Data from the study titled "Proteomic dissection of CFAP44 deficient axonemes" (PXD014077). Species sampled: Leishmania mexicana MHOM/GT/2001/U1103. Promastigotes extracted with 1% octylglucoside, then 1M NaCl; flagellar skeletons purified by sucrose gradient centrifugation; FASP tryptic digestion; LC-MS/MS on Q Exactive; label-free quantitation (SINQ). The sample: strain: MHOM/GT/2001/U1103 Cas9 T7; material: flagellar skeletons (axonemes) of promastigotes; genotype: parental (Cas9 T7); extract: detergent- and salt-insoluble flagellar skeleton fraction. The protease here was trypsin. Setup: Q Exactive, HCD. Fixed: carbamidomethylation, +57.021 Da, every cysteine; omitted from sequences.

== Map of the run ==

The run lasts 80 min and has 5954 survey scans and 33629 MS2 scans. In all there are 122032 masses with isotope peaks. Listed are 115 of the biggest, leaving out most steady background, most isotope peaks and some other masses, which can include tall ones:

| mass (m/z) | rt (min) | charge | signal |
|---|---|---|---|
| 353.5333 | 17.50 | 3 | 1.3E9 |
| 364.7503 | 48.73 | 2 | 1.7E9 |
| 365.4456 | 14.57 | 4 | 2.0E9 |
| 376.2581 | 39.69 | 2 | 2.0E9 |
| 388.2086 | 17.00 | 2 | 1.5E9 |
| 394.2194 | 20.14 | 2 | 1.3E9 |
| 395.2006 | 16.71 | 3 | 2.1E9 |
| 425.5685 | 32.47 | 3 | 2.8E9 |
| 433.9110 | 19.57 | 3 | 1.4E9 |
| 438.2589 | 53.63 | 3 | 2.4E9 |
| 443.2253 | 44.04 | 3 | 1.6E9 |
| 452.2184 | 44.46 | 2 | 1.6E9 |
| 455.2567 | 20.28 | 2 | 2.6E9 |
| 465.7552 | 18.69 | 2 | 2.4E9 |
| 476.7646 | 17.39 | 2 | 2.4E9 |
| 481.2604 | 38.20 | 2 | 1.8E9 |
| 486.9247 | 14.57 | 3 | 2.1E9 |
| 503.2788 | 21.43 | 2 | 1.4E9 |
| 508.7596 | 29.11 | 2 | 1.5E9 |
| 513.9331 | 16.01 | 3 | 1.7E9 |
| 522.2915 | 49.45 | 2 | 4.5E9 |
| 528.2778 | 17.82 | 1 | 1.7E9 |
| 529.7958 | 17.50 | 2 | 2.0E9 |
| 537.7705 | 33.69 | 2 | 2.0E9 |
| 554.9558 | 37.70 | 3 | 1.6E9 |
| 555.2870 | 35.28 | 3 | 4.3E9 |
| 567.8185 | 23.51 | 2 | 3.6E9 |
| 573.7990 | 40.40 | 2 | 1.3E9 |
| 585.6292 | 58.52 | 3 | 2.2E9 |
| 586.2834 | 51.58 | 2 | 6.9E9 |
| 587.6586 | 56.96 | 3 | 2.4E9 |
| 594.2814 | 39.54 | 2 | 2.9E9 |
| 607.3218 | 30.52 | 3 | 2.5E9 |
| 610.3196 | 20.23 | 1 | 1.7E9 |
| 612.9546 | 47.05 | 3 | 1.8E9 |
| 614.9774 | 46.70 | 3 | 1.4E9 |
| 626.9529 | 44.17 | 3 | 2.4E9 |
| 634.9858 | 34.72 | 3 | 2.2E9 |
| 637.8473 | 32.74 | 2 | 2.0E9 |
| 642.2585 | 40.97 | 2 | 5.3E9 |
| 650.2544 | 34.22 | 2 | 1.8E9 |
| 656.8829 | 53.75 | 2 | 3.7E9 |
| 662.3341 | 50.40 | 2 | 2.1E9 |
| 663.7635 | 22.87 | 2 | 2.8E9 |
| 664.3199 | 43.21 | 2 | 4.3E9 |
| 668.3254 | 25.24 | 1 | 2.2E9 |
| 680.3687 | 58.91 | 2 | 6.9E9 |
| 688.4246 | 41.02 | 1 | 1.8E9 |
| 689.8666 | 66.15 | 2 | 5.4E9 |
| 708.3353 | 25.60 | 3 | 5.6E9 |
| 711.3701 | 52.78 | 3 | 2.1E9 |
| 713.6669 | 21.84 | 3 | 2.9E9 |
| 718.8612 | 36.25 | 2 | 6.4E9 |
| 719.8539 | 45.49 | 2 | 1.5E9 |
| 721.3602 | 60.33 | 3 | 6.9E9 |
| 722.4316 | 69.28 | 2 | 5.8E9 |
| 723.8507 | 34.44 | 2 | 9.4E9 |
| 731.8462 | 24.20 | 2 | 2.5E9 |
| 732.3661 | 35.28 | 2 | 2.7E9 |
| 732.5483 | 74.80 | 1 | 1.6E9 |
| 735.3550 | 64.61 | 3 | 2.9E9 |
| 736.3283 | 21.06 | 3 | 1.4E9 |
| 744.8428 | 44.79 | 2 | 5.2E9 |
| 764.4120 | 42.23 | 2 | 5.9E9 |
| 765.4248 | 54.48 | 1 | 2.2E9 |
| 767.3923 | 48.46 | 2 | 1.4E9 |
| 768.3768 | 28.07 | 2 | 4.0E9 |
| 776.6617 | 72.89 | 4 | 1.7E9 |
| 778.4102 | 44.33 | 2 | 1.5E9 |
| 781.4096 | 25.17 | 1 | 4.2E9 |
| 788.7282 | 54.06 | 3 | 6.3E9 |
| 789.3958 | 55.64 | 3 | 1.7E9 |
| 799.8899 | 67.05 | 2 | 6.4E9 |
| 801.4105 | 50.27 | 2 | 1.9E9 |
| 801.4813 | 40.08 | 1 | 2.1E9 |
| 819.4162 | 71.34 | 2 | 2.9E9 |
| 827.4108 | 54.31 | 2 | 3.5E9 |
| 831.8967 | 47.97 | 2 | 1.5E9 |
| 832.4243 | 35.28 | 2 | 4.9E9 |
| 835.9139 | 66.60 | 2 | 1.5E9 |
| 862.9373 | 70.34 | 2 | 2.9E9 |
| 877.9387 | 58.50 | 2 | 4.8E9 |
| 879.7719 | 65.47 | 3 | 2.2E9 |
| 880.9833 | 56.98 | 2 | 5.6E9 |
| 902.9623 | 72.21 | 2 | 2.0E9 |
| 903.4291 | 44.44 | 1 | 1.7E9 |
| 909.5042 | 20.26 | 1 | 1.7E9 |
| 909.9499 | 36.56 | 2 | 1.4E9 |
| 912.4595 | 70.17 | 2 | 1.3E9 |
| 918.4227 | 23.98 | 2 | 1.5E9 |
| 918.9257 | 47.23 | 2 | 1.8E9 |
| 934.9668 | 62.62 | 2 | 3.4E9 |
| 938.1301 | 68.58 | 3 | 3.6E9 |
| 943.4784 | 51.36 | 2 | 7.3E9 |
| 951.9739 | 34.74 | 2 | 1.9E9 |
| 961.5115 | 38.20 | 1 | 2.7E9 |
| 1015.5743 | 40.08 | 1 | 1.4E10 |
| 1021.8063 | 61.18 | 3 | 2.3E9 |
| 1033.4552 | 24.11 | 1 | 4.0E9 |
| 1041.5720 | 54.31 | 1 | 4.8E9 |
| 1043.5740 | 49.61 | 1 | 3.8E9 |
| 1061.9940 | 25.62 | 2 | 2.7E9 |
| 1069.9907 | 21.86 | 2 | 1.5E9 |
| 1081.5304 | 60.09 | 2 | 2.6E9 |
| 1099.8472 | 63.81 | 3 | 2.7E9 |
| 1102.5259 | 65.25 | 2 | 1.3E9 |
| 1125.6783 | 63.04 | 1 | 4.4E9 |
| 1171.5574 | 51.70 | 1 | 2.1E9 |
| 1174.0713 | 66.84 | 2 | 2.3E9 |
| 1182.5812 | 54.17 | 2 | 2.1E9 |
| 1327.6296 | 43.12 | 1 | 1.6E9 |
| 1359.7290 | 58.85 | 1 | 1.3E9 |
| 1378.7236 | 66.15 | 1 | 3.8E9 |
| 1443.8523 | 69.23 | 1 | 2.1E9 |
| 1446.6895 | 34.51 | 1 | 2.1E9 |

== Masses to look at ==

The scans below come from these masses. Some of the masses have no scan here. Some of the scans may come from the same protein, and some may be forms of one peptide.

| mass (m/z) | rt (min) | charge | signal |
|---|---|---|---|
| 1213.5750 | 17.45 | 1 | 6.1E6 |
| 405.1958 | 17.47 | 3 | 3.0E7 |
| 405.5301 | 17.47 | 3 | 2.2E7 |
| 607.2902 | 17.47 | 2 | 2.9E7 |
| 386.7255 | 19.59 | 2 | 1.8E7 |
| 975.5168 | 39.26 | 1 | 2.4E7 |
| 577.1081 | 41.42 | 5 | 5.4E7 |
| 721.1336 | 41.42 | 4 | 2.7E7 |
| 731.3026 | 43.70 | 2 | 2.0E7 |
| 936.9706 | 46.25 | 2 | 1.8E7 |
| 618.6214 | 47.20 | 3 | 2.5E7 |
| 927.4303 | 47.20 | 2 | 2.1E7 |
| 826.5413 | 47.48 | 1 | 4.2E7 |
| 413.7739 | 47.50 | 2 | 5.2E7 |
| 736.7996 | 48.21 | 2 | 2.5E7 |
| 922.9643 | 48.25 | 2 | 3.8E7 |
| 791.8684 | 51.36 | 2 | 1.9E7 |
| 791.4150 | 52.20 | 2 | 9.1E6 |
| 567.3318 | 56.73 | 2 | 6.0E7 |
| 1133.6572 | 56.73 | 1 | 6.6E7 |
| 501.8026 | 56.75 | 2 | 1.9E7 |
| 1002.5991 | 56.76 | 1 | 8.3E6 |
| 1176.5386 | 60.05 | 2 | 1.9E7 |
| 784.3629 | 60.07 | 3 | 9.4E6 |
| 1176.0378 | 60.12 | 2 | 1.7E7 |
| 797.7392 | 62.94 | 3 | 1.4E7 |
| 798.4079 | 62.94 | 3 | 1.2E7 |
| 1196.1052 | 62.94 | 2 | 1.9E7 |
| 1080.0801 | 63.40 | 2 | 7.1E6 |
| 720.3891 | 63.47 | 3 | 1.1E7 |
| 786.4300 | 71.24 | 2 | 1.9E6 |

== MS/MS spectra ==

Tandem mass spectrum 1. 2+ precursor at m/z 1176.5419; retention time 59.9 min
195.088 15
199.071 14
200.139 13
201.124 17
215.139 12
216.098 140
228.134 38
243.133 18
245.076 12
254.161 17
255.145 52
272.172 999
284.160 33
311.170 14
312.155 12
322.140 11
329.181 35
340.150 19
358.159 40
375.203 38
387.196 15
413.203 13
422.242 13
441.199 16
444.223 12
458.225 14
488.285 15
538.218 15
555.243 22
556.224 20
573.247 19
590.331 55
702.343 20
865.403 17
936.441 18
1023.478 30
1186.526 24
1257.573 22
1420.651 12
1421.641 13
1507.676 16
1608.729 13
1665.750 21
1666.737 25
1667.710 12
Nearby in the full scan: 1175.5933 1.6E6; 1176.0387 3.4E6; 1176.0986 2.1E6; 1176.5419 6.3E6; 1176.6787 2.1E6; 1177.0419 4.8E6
Hits:
1. TNLEDLGTSYAYSAYSIDDPR with an M+1 precursor | high, 99%
Protein: Uncharacterized protein (LMXM_36_2550, E9AT32)
Fragment annotation: 272.172 = y2, 387.196 = y3, 702.343 = y6, 865.403 = y7, 936.441 = y8, 1023.478 = y9, 1186.526 = y10, 1257.573 = y11, 1420.651 = y12, 1507.676 = y13, 1608.729 = y14, 1665.750 = y15, 216.098 = b2, 329.181 = b3, 458.225 = b4, 573.247 = b5, 254.161 = y2-H2O, 255.145 = y2-NH3, 199.071 = b2-NH3, 311.170 = b3-H2O, 312.155 = b3-NH3, 441.199 = b4-NH3, 555.243 = b5-H2O, 556.224 = b5-NH3, 200.139 = internal NL-CO, 201.124 = internal SI, 215.139 = internal LE-CO, 228.134 = internal NL, 243.133 = internal LE, 245.076 = internal ED, 322.140 = internal SYA, 340.150 = internal LED-H2O, 358.159 = internal LED

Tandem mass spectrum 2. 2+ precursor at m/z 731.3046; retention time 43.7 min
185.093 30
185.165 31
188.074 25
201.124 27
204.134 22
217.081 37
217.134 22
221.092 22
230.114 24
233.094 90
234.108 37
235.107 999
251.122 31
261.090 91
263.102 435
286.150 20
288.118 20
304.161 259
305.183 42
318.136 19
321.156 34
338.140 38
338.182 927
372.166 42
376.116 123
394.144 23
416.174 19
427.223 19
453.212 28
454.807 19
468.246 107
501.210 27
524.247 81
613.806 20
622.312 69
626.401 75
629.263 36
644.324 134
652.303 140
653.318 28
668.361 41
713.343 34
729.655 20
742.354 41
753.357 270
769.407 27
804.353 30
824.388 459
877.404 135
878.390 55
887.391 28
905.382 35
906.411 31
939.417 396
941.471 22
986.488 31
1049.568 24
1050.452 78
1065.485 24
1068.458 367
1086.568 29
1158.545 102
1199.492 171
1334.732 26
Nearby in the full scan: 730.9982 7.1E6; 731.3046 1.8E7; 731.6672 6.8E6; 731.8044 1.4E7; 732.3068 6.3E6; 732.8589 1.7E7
Hits:
1. DFMEDATQADYR | high, 99%
Protein: Uncharacterized protein (LMXM_36_2550, E9AT32)
Fragment annotation: 338.182 = y2, 453.212 = y3, 524.247 = y4, 652.303 = y5, 753.357 = y6, 824.388 = y7, 939.417 = y8, 1068.458 = y9, 1199.492 = y10, 263.102 = b2, 394.144 = b3, 321.156 = y2-NH3, 1050.452 = y9-H2O, 235.107 = a2, 230.114 = internal TQ, 233.094 = internal ME-CO, 261.090 = internal ME, 288.118 = internal DAT, 376.116 = internal MED
Likely interfering peptide: VLRCDCTWDDTTSLYGTK/3 at m/z 731.00, with 305.183 = y3, 468.246 = y4, 668.361 = y6, 769.407 = y7, 804.353 = b6

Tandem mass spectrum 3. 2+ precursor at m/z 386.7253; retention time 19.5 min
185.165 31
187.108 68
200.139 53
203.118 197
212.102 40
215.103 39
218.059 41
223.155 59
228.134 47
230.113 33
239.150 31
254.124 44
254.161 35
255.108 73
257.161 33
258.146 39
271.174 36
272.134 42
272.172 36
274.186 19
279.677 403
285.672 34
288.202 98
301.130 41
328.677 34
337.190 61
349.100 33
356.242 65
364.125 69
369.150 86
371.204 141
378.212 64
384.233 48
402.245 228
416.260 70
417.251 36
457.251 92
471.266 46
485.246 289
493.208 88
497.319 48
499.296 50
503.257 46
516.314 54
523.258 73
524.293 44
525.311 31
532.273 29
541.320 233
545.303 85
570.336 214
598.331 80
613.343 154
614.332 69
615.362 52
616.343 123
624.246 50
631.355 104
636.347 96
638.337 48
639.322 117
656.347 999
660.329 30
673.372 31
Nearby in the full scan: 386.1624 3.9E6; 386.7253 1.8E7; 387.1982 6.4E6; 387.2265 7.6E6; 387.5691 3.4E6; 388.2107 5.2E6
Hits:
1. RVDVAGR | fairly high, 95%
Protein: Uncharacterized protein (LMXM_34_2000, E9B678)
Fragment annotation: 402.245 = y4, 616.343 = y6, 371.204 = b3, 598.331 = b6, 384.233 = y4-H2O, 239.150 = b2-NH3, 570.336 = a6, 378.212 = precursor-NH3(2+)

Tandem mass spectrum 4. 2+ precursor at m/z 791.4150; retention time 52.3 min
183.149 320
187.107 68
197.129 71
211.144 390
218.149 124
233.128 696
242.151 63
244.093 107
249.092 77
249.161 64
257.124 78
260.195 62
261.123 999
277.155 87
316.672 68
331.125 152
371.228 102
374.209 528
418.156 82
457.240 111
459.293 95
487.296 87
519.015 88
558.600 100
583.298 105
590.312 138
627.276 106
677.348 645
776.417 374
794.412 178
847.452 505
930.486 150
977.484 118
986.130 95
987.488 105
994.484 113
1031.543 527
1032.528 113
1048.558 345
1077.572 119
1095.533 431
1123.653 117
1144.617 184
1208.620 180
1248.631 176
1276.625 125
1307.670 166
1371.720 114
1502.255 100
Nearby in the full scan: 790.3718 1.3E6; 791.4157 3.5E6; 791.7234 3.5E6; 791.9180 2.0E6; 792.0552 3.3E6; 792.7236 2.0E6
Hits:
1. IPYLTM(ox)AVSSDQLK | high, 99%
Protein: Uncharacterized protein (LMXM_36_2550, E9AT32)
Fragment annotation: 260.195 = y2, 590.312 = y5, 677.348 = y6, 776.417 = y7, 847.452 = y8, 994.484 = y9, 1095.533 = y10, 1208.620 = y11, 211.144 = b2, 374.209 = b3, 487.296 = b4, 371.228 = y3-NH3, 930.486 = y9-CH4SO, 1031.543 = y10-CH4SO, 1144.617 = y11-CH4SO, 1371.720 = b13-CH4SO, 183.149 = a2, 331.125 = internal SDQ, 418.156 = internal SSDQ

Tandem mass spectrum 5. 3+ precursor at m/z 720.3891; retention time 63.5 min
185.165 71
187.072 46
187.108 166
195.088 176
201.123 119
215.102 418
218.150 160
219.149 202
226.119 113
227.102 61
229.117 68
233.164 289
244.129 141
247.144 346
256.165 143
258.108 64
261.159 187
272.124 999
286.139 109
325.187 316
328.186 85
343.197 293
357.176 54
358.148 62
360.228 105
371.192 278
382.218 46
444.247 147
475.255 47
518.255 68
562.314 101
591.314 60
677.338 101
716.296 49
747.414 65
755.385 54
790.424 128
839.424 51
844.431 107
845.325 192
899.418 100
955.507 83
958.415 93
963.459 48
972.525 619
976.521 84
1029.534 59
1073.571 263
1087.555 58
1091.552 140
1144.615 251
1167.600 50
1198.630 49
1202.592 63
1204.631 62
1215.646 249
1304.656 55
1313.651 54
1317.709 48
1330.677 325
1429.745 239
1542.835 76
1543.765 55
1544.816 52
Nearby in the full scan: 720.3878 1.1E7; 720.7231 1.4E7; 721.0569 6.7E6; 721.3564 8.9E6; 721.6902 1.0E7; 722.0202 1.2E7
Hits:
1. VDGVVFIVDAATPQRFPEAK | high, 99%
Protein: Small GTP-binding protein (LMXM_05_0030, E9AKA7)
Fragment annotation: 218.150 = y2, 444.247 = y4, 591.314 = y5, 747.414 = y6, 972.525 = y8, 1073.571 = y9, 1144.615 = y10, 1215.646 = y11, 1330.677 = y12, 1429.745 = y13, 1542.835 = y14, 215.102 = b2, 272.124 = b3, 371.192 = b4, 201.123 = y2-NH3, 955.507 = y8-NH3, 1198.630 = y11-NH3, 1313.651 = y12-NH3, 187.108 = a2, 244.129 = a3, 343.197 = a4, 187.072 = internal DA, 219.149 = internal VF-CO, 226.119 = internal PQ, 227.102 = internal PE, 233.164 = internal FI-CO, 247.144 = internal VF, 256.165 = internal GVV, 258.108 = internal DAA, 261.159 = internal FI, 286.139 = internal VDA, 328.186 = internal IVD, 357.176 = internal VDAA, 360.228 = internal VFI, 382.218 = internal PQR, 475.255 = internal FIVD, 755.385 = internal PQRFPE

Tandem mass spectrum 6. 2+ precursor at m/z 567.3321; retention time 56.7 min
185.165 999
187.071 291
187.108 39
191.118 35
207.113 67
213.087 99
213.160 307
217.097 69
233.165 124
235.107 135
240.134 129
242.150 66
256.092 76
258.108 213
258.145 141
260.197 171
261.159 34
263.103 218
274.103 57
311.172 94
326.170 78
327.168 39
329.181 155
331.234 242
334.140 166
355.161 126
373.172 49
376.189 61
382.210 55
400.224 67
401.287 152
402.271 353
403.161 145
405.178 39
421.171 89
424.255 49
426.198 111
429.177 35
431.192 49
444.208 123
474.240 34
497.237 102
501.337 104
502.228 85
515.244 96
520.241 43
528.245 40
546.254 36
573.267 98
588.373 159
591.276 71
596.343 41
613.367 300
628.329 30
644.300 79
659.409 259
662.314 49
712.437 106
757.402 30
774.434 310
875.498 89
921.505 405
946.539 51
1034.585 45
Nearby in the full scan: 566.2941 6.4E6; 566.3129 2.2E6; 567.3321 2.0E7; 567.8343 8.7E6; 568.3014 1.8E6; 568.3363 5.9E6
Hits:
1. VLFDASVAALK | high, 99%
Protein: Uncharacterized protein (LMXM_36_2550, E9AT32)
Fragment annotation: 260.197 = y2, 331.234 = y3, 402.271 = y4, 501.337 = y5, 588.373 = y6, 659.409 = y7, 774.434 = y8, 921.505 = y9, 1034.585 = y10, 213.160 = b2, 757.402 = y8-NH3, 185.165 = a2, 187.071 = internal DA, 187.108 = internal SV, 233.165 = internal LF-CO, 235.107 = internal FD-CO, 240.134 = internal ASV-H2O, 242.150 = internal VAA, 256.092 = internal DAS-H2O, 258.145 = internal ASV, 261.159 = internal LF, 263.103 = internal FD, 274.103 = internal DAS, 329.181 = internal ASVA, 334.140 = internal FDA, 373.172 = internal DASV, 376.189 = internal LFD, 421.171 = internal FDAS

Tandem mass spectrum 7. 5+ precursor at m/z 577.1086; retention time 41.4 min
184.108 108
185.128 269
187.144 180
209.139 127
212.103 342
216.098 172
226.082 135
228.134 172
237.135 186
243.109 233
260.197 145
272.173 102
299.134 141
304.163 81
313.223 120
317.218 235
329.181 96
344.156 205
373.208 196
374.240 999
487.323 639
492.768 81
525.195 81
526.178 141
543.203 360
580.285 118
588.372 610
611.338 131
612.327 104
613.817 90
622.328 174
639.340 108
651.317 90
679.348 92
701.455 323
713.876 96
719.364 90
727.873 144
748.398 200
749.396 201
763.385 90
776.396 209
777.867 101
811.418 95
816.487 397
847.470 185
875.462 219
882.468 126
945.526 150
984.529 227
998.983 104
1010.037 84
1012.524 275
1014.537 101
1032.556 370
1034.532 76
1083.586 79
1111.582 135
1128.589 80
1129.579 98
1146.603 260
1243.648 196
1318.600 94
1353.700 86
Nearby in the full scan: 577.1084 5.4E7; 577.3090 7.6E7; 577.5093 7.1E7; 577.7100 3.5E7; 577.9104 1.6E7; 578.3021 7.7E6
Hits:
1. LATNQVHVHRPTFHPNSEDLTLGGIK | high, 99%
Protein: Small GTP-binding protein (LMXM_05_0030, E9AKA7)
Fragment annotation: 260.197 = y2, 317.218 = y3, 374.240 = y4, 487.323 = y5, 588.372 = y6, 701.455 = y7, 816.487 = y8, 945.526 = y9, 1032.556 = y10, 1146.603 = y11, 1243.648 = y12, 622.328 = y12(2+), 185.128 = b2, 1014.537 = y10-H2O, 1128.589 = y11-H2O, 1129.579 = y11-NH3, 613.817 = y12-NH3(2+), 811.418 = b14-NH3(2+), 184.108 = internal PN-CO, 209.139 = internal VH-CO, 212.103 = internal PN, 216.098 = internal TN, 228.134 = internal QV, 237.135 = internal VH, 243.109 = internal NQ, 299.134 = internal PNS, 329.181 = internal TLGG, 344.156 = internal TNQ, 543.203 = internal PNSED, 580.285 = internal PTFHP

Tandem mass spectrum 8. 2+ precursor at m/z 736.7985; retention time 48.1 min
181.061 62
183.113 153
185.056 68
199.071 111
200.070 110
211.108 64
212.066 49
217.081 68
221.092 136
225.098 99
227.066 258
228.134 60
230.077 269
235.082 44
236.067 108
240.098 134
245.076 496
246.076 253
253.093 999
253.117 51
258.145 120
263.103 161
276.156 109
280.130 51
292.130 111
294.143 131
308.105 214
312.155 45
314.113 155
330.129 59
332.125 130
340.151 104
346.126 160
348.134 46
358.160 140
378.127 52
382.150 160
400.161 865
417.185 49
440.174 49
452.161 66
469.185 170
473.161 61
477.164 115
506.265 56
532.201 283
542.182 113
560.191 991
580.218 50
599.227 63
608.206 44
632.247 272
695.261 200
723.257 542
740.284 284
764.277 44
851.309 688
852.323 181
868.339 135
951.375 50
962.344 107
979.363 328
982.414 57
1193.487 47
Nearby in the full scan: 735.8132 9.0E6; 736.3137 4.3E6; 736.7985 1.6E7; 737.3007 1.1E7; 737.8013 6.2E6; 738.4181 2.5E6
Hits:
1. DHFCYQQVDNF | high, 99%
Protein: Uncharacterized protein (LMXM_36_2550, E9AT32)
Fragment annotation: 280.130 = y2, 253.093 = b2, 400.161 = b3, 560.191 = b4, 723.257 = b5, 851.309 = b6, 979.363 = b7, 1193.487 = b9, 263.103 = y2-NH3, 378.127 = y3-NH3, 235.082 = b2-H2O, 382.150 = b3-H2O, 542.182 = b4-H2O, 962.344 = b7-NH3, 225.098 = a2, 532.201 = a4, 695.261 = a5, 951.375 = a7, 228.134 = internal QV, 230.077 = internal DN, 292.130 = internal YQ, 308.105 = internal FC, 452.161 = internal CYQ, 580.218 = internal CYQQ, 599.227 = internal FCYQ

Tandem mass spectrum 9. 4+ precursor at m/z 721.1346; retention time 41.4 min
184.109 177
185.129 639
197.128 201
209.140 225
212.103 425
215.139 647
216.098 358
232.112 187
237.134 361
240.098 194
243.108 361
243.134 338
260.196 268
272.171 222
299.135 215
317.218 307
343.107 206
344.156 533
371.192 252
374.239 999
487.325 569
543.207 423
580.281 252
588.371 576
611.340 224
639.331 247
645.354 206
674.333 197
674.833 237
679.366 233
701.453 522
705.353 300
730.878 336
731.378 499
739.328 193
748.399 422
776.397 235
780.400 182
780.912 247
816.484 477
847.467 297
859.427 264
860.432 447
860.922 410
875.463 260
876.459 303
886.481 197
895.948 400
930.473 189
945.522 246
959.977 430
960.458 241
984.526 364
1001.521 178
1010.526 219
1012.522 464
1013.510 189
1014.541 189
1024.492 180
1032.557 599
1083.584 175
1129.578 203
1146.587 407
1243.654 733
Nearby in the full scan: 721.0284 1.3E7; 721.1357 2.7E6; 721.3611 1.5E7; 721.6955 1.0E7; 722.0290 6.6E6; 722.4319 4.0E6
Same neutral mass as scan 7, at another charge and at about the same time. Recurring here: that scan's y4, y5, y6, y7, y8, y9, y10 and y12.
Hits:
1. LATNQVHVHRPTFHPNSEDLTLGGIK | fairly high, 90%
Protein: Small GTP-binding protein (LMXM_05_0030, E9AKA7)
Fragment annotation: 260.196 = y2, 317.218 = y3, 374.239 = y4, 487.325 = y5, 588.371 = y6, 701.453 = y7, 816.484 = y8, 945.522 = y9, 1032.557 = y10, 1243.654 = y12, 185.129 = b2, 1014.541 = y10-H2O, 1129.578 = y11-NH3, 299.135 = internal PNS, 344.156 = internal TNQ, 543.207 = internal PNSED

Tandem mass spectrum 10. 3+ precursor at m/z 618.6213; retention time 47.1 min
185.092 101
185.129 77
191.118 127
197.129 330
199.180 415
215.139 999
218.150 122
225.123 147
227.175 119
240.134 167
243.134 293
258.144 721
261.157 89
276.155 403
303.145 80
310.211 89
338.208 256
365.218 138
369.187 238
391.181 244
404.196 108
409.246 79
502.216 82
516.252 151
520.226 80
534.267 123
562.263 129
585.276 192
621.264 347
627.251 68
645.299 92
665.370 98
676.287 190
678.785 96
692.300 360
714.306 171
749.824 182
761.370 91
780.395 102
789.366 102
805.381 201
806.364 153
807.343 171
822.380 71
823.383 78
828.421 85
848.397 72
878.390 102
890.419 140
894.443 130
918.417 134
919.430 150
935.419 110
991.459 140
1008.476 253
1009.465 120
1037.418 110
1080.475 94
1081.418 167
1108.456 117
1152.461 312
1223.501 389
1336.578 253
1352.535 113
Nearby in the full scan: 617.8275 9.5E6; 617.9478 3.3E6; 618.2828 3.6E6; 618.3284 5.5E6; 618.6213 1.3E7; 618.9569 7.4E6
Hits:
1. ELLAAYRDDWTEDEK | high, 99%
Protein: Uncharacterized protein (LMXM_36_2550, E9AT32)
Fragment annotation: 276.155 = y2, 391.181 = y3, 520.226 = y4, 621.264 = y5, 807.343 = y6, 1037.418 = y8, 678.785 = y10(2+), 714.306 = y11(2+), 749.824 = y12(2+), 806.364 = y13(2+), 243.134 = b2, 258.144 = y2-H2O, 502.216 = y4-H2O, 225.123 = b2-H2O, 338.208 = b3-H2O, 409.246 = b4-H2O, 215.139 = a2

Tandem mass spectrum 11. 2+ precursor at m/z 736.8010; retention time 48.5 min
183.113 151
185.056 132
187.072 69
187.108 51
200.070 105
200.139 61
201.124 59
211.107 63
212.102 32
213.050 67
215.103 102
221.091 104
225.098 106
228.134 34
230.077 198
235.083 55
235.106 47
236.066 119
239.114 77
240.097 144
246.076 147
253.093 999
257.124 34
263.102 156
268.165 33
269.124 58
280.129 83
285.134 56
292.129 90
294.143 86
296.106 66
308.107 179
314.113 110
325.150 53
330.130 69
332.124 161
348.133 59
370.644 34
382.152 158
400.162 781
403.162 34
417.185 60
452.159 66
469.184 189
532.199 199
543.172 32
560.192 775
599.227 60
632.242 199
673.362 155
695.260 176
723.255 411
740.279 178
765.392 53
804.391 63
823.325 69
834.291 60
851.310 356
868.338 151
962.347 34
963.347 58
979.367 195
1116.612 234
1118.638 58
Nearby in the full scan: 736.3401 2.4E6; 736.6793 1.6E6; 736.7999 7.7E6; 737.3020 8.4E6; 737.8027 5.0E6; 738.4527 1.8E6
Same precursor as scan 8 and at about the same time. The peaks in common include that scan's b2, b3, b4, b5, b6, b7 and y2.
Hits:
1. DHFCYQQVDNF | high, 99%
Protein: Uncharacterized protein (LMXM_36_2550, E9AT32)
Fragment annotation: 280.129 = y2, 253.093 = b2, 400.162 = b3, 560.192 = b4, 723.255 = b5, 851.310 = b6, 979.367 = b7, 263.102 = y2-NH3, 235.083 = b2-H2O, 382.152 = b3-H2O, 834.291 = b6-NH3, 962.347 = b7-NH3, 225.098 = a2, 532.199 = a4, 695.260 = a5, 187.108 = internal VD-CO, 200.139 = internal QV-CO, 215.103 = internal VD, 228.134 = internal QV, 230.077 = internal DN, 257.124 = internal QQ, 285.134 = internal HF, 292.129 = internal YQ, 308.107 = internal FC, 452.159 = internal CYQ, 599.227 = internal FCYQ

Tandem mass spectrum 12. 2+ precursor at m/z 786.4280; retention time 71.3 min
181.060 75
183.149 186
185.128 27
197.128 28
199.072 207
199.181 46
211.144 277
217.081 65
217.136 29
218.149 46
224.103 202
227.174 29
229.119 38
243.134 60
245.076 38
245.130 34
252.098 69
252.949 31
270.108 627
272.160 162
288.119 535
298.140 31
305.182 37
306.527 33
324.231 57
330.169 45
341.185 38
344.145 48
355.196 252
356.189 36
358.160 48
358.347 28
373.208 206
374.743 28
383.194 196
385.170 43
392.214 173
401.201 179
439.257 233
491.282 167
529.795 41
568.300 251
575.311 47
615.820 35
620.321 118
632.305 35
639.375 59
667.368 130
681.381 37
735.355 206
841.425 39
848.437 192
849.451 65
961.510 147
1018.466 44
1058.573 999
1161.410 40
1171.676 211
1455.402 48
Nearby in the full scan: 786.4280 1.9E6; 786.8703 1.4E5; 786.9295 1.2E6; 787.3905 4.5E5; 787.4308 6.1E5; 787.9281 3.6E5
Hits:
1. ESAILPLLDEVSSAK | high, 99%
Protein: Probable eukaryotic initiation factor 4A (LMXM_05_0360, E9AKE2)
Fragment annotation: 218.149 = y2, 305.182 = y3, 392.214 = y4, 491.282 = y5, 620.321 = y6, 735.355 = y7, 848.437 = y8, 961.510 = y9, 1058.573 = y10, 529.795 = y10(2+), 217.081 = b2, 288.119 = b3, 401.201 = b4, 199.072 = b2-H2O, 270.108 = b3-H2O, 383.194 = b4-H2O, 373.208 = a4, 183.149 = internal LP-CO, 185.128 = internal AI, 199.181 = internal IL-CO, 211.144 = internal LP, 227.174 = internal IL, 229.119 = internal LD, 245.076 = internal DE, 272.160 = internal SAI, 344.145 = internal DEV, 358.160 = internal LDE, 439.257 = internal PLLD, 568.300 = internal PLLDE, 667.368 = internal PLLDEV

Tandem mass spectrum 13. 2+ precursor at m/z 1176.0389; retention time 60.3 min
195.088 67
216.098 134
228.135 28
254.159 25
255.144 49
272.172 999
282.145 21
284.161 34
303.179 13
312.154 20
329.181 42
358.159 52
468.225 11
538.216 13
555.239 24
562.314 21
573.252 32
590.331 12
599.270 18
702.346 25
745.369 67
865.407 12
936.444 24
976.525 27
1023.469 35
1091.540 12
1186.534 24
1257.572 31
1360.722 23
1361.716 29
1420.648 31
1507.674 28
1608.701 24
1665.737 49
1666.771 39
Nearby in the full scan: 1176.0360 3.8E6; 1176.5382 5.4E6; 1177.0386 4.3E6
Hits:
1. TNLEDLGTSYAYSAYSIDDPR | high, 99%
Protein: Uncharacterized protein (LMXM_36_2550, E9AT32)
Fragment annotation: 272.172 = y2, 702.346 = y6, 865.407 = y7, 936.444 = y8, 1023.469 = y9, 1186.534 = y10, 1257.572 = y11, 1420.648 = y12, 1507.674 = y13, 1608.701 = y14, 1665.737 = y15, 216.098 = b2, 329.181 = b3, 573.252 = b5, 254.159 = y2-H2O, 255.144 = y2-NH3, 312.154 = b3-NH3, 555.239 = b5-H2O, 228.135 = internal NL, 358.159 = internal LED

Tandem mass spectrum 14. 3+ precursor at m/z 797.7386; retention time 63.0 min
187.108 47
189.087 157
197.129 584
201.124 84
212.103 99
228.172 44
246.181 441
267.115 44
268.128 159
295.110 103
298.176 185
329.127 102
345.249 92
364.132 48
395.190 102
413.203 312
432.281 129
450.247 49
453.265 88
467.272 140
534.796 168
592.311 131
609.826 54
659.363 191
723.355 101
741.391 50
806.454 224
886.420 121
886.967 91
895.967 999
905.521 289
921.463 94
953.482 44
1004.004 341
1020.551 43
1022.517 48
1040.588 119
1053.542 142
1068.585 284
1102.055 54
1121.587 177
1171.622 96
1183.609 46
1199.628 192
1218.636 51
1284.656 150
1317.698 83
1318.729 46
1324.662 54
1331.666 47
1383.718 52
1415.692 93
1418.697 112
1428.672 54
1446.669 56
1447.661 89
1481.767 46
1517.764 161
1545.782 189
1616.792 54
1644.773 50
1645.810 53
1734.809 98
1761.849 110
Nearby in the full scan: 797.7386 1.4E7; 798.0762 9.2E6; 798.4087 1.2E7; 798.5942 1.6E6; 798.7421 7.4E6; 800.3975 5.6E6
Hits:
1. STPVTDPNVRPLEVYMCSVVK | high, 99%
Protein: Small GTP-binding protein (LMXM_05_0030, E9AKA7)
Fragment annotation: 246.181 = y2, 345.249 = y3, 432.281 = y4, 592.311 = y5, 723.355 = y6, 886.420 = y7, 1324.662 = y11, 895.967 = y15(2+), 953.482 = y16(2+), 1004.004 = y17(2+), 1053.542 = y18(2+), 1102.055 = y19(2+), 189.087 = b2, 228.172 = y2-H2O, 886.967 = y15-H2O(2+), 268.128 = b3-H2O, 298.176 = internal TPV, 413.203 = internal PVTD, 467.272 = internal PNVR

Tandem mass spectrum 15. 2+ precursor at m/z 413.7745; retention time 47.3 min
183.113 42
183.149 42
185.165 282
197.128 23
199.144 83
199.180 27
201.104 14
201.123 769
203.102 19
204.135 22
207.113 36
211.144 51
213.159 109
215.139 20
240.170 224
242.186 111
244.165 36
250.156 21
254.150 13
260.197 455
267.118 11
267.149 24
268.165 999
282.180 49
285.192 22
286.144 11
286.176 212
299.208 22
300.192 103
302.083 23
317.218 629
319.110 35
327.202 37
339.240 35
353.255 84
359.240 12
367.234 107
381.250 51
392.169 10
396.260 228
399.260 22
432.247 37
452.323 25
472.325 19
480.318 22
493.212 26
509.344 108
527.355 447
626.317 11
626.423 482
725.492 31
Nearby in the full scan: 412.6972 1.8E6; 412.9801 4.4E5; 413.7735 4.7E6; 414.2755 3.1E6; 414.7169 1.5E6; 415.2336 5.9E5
Hits:
1. TVVIPGLK | high, 99%
Protein: Uncharacterized protein (LMXM_36_2550, E9AT32)
Fragment annotation: 260.197 = y2, 317.218 = y3, 527.355 = y5, 626.423 = y6, 725.492 = y7, 201.123 = b2, 300.192 = b3, 242.186 = y2-H2O, 299.208 = y3-H2O, 396.260 = y4-H2O, 183.113 = b2-H2O, 282.180 = b3-H2O, 183.149 = internal IP-CO, 185.165 = internal VI-CO, 199.144 = internal VV, 211.144 = internal IP, 213.159 = internal VI, 268.165 = internal IPG, 367.234 = internal VIPG, 381.250 = internal IPGL

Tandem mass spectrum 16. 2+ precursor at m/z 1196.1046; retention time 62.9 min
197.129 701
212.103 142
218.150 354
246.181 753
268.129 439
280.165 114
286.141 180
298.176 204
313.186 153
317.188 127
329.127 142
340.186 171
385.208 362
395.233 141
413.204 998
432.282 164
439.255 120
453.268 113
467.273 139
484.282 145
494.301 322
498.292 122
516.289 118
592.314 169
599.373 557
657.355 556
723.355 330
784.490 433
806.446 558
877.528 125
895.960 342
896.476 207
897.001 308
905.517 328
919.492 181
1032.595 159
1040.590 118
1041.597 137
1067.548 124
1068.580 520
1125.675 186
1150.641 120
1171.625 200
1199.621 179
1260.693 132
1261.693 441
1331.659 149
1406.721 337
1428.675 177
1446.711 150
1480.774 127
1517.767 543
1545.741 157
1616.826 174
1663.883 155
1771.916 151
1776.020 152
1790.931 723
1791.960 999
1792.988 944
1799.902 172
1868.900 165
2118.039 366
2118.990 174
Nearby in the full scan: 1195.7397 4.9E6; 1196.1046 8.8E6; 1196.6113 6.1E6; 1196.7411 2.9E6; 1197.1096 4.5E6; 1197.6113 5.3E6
Same neutral mass as scan 14, in a different charge state and at about the same time. Recurring here: that scan's y2, y4, y5, y6 and y15(2+).
Hits:
1. STPVTDPNVRPLEVYMCSVVK | high, 99%
Protein: Small GTP-binding protein (LMXM_05_0030, E9AKA7)
Fragment annotation: 246.181 = y2, 432.282 = y4, 592.314 = y5, 723.355 = y6, 1480.774 = y12, 1790.931 = y15, 895.960 = y15(2+), 286.141 = b3, 385.208 = b4, 1067.548 = b10, 1406.721 = b13, 1799.902 = b16, 268.129 = b3-H2O, 1771.916 = a16, 280.165 = internal TPV-H2O, 298.176 = internal TPV, 340.186 = internal PLE, 413.204 = internal PVTD, 439.255 = internal PLEV, 467.273 = internal PNVR

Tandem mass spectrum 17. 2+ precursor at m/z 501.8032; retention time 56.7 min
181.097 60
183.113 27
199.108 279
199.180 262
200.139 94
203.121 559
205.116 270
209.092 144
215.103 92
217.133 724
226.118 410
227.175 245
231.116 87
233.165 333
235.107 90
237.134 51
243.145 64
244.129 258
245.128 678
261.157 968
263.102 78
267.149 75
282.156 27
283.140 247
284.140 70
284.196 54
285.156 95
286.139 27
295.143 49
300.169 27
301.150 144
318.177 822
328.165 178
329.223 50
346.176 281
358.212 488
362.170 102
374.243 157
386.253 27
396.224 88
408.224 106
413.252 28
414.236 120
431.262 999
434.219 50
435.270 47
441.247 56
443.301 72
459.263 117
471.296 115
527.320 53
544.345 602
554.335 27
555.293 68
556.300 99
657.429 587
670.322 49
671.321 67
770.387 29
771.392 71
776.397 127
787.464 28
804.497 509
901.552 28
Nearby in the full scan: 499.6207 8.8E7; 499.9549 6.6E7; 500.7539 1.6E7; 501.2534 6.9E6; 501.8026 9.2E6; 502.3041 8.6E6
Hits:
1. TPFLILGNK | high, 99%
Protein: Small GTP-binding protein (LMXM_05_0030, E9AKA7)
Fragment annotation: 261.157 = y2, 318.177 = y3, 431.262 = y4, 544.345 = y5, 657.429 = y6, 804.497 = y7, 901.552 = y8, 199.108 = b2, 346.176 = b3, 459.263 = b4, 243.145 = y2-H2O, 244.129 = y2-NH3, 300.169 = y3-H2O, 301.150 = y3-NH3, 413.252 = y4-H2O, 414.236 = y4-NH3, 527.320 = y5-NH3, 787.464 = y7-NH3, 181.097 = b2-H2O, 328.165 = b3-H2O, 441.247 = b4-H2O, 554.335 = b5-H2O, 199.180 = internal LI-CO, 217.133 = internal PF-CO, 227.175 = internal LI, 245.128 = internal PF, 284.196 = internal ILG, 285.156 = internal LGN, 358.212 = internal PFL, 374.243 = internal FLI, 471.296 = internal PFLI

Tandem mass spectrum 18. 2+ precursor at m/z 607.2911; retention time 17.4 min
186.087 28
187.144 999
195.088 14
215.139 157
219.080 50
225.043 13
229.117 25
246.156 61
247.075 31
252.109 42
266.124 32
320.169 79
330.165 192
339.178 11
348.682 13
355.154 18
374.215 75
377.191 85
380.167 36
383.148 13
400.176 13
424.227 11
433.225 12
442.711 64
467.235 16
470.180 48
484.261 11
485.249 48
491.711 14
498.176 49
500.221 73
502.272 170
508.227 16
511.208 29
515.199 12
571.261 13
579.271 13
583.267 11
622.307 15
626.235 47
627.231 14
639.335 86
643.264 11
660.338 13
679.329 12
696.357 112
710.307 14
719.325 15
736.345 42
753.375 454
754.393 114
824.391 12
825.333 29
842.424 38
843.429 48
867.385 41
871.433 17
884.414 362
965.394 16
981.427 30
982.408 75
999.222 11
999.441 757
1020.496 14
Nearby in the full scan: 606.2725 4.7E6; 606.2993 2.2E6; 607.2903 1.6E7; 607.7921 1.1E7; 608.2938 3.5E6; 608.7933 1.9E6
Hits:
1. TIDMGGHQQAR | high, 99%
Protein: Small GTP-binding protein (LMXM_05_0030, E9AKA7)
Fragment annotation: 246.156 = y2, 374.215 = y3, 502.272 = y4, 639.335 = y5, 320.169 = y5(2+), 696.357 = y6, 348.682 = y6(2+), 753.375 = y7, 377.191 = y7(2+), 884.414 = y8, 442.711 = y8(2+), 999.441 = y9, 500.221 = y9(2+), 215.139 = b2, 330.165 = b3, 484.261 = y4-H2O, 485.249 = y4-NH3, 622.307 = y5-NH3, 679.329 = y6-NH3, 736.345 = y7-NH3, 867.385 = y8-NH3, 981.427 = y9-H2O, 982.408 = y9-NH3, 491.711 = y9-NH3(2+), 187.144 = a2, 195.088 = internal GH, 219.080 = internal DM-CO, 229.117 = internal ID, 247.075 = internal DM, 252.109 = internal GGH, 266.124 = internal HQ, 380.167 = internal GGHQ, 383.148 = internal MGGH

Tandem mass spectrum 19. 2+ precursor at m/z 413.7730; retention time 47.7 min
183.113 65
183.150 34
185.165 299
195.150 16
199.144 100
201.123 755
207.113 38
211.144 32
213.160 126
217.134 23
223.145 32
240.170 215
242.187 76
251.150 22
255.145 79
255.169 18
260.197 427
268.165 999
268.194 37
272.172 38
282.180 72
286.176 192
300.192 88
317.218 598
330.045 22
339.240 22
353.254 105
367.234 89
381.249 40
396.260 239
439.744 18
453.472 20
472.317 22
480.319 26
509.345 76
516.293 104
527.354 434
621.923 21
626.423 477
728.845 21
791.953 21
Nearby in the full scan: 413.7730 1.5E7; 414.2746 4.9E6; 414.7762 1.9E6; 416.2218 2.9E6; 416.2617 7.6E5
The same precursor as scan 15 and at about the same time. Recurring here: scan 15's b2, b3, y2, y3, y5 and y6.
Hits:
1. TVVIPGLK | high, 98%
Protein: Uncharacterized protein (LMXM_36_2550, E9AT32)
Fragment annotation: 260.197 = y2, 317.218 = y3, 527.354 = y5, 626.423 = y6, 201.123 = b2, 300.192 = b3, 242.187 = y2-H2O, 396.260 = y4-H2O, 183.113 = b2-H2O, 282.180 = b3-H2O, 183.150 = internal IP-CO, 185.165 = internal VI-CO, 199.144 = internal VV, 211.144 = internal IP, 213.160 = internal VI, 268.165 = internal IPG, 367.234 = internal VIPG, 381.249 = internal IPGL

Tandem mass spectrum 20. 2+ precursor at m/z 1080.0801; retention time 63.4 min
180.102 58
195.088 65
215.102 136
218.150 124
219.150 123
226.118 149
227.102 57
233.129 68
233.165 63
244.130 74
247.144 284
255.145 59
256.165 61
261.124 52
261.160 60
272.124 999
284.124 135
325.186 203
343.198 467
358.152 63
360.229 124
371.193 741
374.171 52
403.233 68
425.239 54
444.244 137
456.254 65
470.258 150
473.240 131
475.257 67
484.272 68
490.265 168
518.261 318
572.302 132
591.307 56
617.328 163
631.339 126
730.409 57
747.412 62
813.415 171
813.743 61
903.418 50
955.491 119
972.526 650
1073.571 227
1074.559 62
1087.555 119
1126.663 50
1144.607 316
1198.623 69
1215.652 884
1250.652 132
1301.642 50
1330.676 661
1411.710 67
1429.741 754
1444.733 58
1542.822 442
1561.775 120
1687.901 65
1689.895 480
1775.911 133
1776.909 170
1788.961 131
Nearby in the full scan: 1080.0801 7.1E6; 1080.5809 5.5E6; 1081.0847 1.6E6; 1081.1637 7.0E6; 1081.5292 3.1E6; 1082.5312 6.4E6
The same neutral mass as scan 5, in a different charge state and at about the same time. Recurring here: scan 5's y6, y8, y9, y10, y11, y12, y13 and y14.
Hits:
1. VDGVVFIVDAATPQRFPEAK | high, 99%
Protein: Small GTP-binding protein (LMXM_05_0030, E9AKA7)
Fragment annotation: 218.150 = y2, 444.244 = y4, 591.307 = y5, 747.412 = y6, 972.526 = y8, 1073.571 = y9, 1144.607 = y10, 1215.652 = y11, 1330.676 = y12, 1429.741 = y13, 1542.822 = y14, 1689.895 = y15, 1788.961 = y16, 215.102 = b2, 272.124 = b3, 371.193 = b4, 470.258 = b5, 617.328 = b6, 730.409 = b7, 955.491 = y8-NH3, 1198.623 = y11-NH3, 244.130 = a3, 343.198 = a4, 219.150 = internal VF-CO, 226.118 = internal PQ, 227.102 = internal PE, 233.165 = internal FI-CO, 247.144 = internal VF, 256.165 = internal GVV, 261.160 = internal FI, 360.229 = internal VFI, 374.171 = internal FPE, 403.233 = internal GVVF, 475.257 = internal FIVD

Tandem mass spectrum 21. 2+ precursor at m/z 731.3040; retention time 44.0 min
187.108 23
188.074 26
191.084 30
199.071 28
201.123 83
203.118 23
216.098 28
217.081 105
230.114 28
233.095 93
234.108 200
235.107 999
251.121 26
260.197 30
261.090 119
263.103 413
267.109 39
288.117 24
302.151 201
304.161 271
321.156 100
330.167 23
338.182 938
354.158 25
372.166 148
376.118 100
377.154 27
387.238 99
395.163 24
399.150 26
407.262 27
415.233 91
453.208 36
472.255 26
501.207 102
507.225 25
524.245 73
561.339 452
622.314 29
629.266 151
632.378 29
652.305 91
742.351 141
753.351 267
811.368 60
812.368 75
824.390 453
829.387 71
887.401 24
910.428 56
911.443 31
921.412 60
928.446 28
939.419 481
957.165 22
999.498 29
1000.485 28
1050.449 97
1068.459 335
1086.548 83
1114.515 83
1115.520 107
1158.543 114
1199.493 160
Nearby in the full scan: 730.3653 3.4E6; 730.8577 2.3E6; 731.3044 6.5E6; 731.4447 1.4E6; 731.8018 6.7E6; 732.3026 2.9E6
Same precursor as scan 2 and at about the same time. Shared peaks include scan 2's y3, y4, y5, y6, y7, y8, y9 and y10.
Hits:
1. DFMEDATQADYR | high, 99%
Protein: Uncharacterized protein (LMXM_36_2550, E9AT32)
Fragment annotation: 338.182 = y2, 453.208 = y3, 524.245 = y4, 652.305 = y5, 753.351 = y6, 824.390 = y7, 939.419 = y8, 1068.459 = y9, 1199.493 = y10, 263.103 = b2, 321.156 = y2-NH3, 507.225 = y4-NH3, 921.412 = y8-H2O, 1050.449 = y9-H2O, 235.107 = a2, 230.114 = internal TQ, 233.095 = internal ME-CO, 261.090 = internal ME, 288.117 = internal DAT, 376.118 = internal MED

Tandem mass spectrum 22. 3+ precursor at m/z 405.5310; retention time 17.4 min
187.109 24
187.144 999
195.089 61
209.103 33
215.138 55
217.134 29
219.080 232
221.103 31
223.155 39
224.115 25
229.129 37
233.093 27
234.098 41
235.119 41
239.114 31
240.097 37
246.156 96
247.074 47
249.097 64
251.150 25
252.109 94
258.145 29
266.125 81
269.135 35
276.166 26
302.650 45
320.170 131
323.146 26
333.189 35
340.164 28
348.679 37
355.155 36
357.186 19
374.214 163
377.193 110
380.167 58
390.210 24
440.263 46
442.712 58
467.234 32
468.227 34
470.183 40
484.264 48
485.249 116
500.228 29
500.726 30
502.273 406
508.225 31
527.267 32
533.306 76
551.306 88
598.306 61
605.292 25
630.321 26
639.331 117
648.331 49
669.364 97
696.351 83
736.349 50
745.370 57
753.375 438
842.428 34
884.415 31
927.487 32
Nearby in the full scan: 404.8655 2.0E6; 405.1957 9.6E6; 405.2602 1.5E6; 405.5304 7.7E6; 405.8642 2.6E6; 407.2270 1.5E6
Hits:
1. TIDMGGHQQAR with an M+1 precursor | high, 99%
Protein: Small GTP-binding protein (LMXM_05_0030, E9AKA7)
Fragment annotation: 246.156 = y2, 374.214 = y3, 502.273 = y4, 639.331 = y5, 320.170 = y5(2+), 696.351 = y6, 348.679 = y6(2+), 753.375 = y7, 377.193 = y7(2+), 884.415 = y8, 442.712 = y8(2+), 500.228 = y9(2+), 215.138 = b2, 229.129 = y2-NH3, 357.186 = y3-NH3, 484.264 = y4-H2O, 485.249 = y4-NH3, 340.164 = y6-NH3(2+), 736.349 = y7-NH3, 187.144 = a2, 195.089 = internal GH, 219.080 = internal DM-CO, 247.074 = internal DM, 252.109 = internal GGH, 266.125 = internal HQ, 323.146 = internal GHQ, 380.167 = internal GGHQ, 500.726 = y9(2+) iso1

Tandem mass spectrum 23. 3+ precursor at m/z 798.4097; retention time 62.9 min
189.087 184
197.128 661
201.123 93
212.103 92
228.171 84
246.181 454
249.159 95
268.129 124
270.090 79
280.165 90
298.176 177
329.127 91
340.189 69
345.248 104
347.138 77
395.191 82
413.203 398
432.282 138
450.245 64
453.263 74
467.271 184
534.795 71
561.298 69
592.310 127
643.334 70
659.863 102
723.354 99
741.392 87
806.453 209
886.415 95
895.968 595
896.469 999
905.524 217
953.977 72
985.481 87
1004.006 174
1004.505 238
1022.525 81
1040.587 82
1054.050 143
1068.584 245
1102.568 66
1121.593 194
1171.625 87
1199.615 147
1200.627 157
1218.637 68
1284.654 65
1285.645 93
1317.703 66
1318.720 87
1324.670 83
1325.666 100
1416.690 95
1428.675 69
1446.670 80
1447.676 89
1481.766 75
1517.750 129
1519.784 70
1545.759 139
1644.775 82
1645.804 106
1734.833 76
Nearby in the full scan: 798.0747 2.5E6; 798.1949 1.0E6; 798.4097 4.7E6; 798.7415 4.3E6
Hits:
1. STPVTDPNVRPLEVYMCSVVK with an M+2 precursor | fairly high, 85%
2. STPVTDPN(deam)VRPLEVYMCSVVK with an M+1 precursor | very low, 15%
Either deamidation, or the instrument picked a heavier isotope.
Protein: Small GTP-binding protein (LMXM_05_0030, E9AKA7)
Fragment annotation, assuming the first: 246.181 = y2, 345.248 = y3, 432.282 = y4, 592.310 = y5, 723.354 = y6, 886.415 = y7, 985.481 = y8, 1324.670 = y11, 895.968 = y15(2+), 1004.006 = y17(2+), 189.087 = b2, 228.171 = y2-H2O, 268.129 = b3-H2O, 280.165 = internal TPV-H2O, 298.176 = internal TPV, 329.127 = internal CSV-H2O, 340.189 = internal PLE, 347.138 = internal CSV, 413.203 = internal PVTD, 467.271 = internal PNVR, 896.469 = y15(2+) iso1, 1004.505 = y17(2+) iso1, 1325.666 = y11 iso1

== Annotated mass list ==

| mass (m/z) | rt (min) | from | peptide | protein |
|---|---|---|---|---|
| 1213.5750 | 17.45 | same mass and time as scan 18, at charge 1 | TIDMGGHQQAR | Small GTP-binding protein (E9AKA7) |
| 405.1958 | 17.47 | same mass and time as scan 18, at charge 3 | TIDMGGHQQAR | Small GTP-binding protein (E9AKA7) |
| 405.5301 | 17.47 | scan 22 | TIDMGGHQQAR with an M+1 precursor | Small GTP-binding protein (E9AKA7) |
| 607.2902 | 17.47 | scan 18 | TIDMGGHQQAR | Small GTP-binding protein (E9AKA7) |
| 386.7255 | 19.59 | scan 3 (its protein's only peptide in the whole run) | RVDVAGR | Uncharacterized protein (E9B678) (rests on one peptide) |
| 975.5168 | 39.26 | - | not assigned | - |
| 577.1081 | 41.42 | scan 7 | LATNQVHVHRPTFHPNSEDLTLGGIK | Small GTP-binding protein (E9AKA7) |
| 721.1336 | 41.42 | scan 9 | LATNQVHVHRPTFHPNSEDLTLGGIK | Small GTP-binding protein (E9AKA7) |
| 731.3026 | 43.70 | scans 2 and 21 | DFMEDATQADYR | Uncharacterized protein (E9AT32) |
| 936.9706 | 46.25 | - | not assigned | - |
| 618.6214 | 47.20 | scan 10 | ELLAAYRDDWTEDEK | Uncharacterized protein (E9AT32) |
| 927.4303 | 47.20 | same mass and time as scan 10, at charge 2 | ELLAAYRDDWTEDEK | Uncharacterized protein (E9AT32) |
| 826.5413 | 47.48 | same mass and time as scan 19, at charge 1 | TVVIPGLK | Uncharacterized protein (E9AT32) |
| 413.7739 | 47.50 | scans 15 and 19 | TVVIPGLK | Uncharacterized protein (E9AT32) |
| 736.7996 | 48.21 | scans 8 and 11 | DHFCYQQVDNF | Uncharacterized protein (E9AT32) |
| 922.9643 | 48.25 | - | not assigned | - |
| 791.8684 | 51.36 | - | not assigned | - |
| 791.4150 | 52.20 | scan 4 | IPYLTM(ox)AVSSDQLK | Uncharacterized protein (E9AT32) |
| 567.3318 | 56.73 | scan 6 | VLFDASVAALK | Uncharacterized protein (E9AT32) |
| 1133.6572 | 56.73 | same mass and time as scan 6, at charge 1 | VLFDASVAALK | Uncharacterized protein (E9AT32) |
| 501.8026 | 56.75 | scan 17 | TPFLILGNK | Small GTP-binding protein (E9AKA7) |
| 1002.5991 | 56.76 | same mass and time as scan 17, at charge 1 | TPFLILGNK | Small GTP-binding protein (E9AKA7) |
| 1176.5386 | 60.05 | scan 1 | TNLEDLGTSYAYSAYSIDDPR with an M+1 precursor | Uncharacterized protein (E9AT32) |
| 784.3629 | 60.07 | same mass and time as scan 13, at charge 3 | TNLEDLGTSYAYSAYSIDDPR | Uncharacterized protein (E9AT32) |
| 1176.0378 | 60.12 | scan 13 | TNLEDLGTSYAYSAYSIDDPR | Uncharacterized protein (E9AT32) |
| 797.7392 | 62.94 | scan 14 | STPVTDPNVRPLEVYMCSVVK | Small GTP-binding protein (E9AKA7) |
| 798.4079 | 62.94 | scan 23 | STPVTDPNVRPLEVYMCSVVK with an M+2 precursor | Small GTP-binding protein (E9AKA7) |
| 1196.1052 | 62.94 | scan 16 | STPVTDPNVRPLEVYMCSVVK | Small GTP-binding protein (E9AKA7) |
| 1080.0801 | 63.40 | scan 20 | VDGVVFIVDAATPQRFPEAK | Small GTP-binding protein (E9AKA7) |
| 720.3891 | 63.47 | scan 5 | VDGVVFIVDAATPQRFPEAK | Small GTP-binding protein (E9AKA7) |
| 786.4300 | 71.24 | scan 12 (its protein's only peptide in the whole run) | ESAILPLLDEVSSAK | Probable eukaryotic initiation factor 4A (E9AKE2) (rests on one peptide) |

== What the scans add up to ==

- Scans 1, 2, 4, 6, 8, 10, 11, 13, 15, 19 and 21: 7 peptides of Uncharacterized protein (LMXM_36_2550, E9AT32). These scans cover residues 176-190, 199-212, 221-232, 238-258, 261-271, 336-343 and 363-373 of its 373 residues.
- Scans 5, 7, 9, 14, 16, 17, 18, 20, 22 and 23: 5 peptides of Small GTP-binding protein (LMXM_05_0030, E9AKA7). These scans cover residues 40-65, 68-78, 88-107, 122-130 and 157-177 of its 195 residues.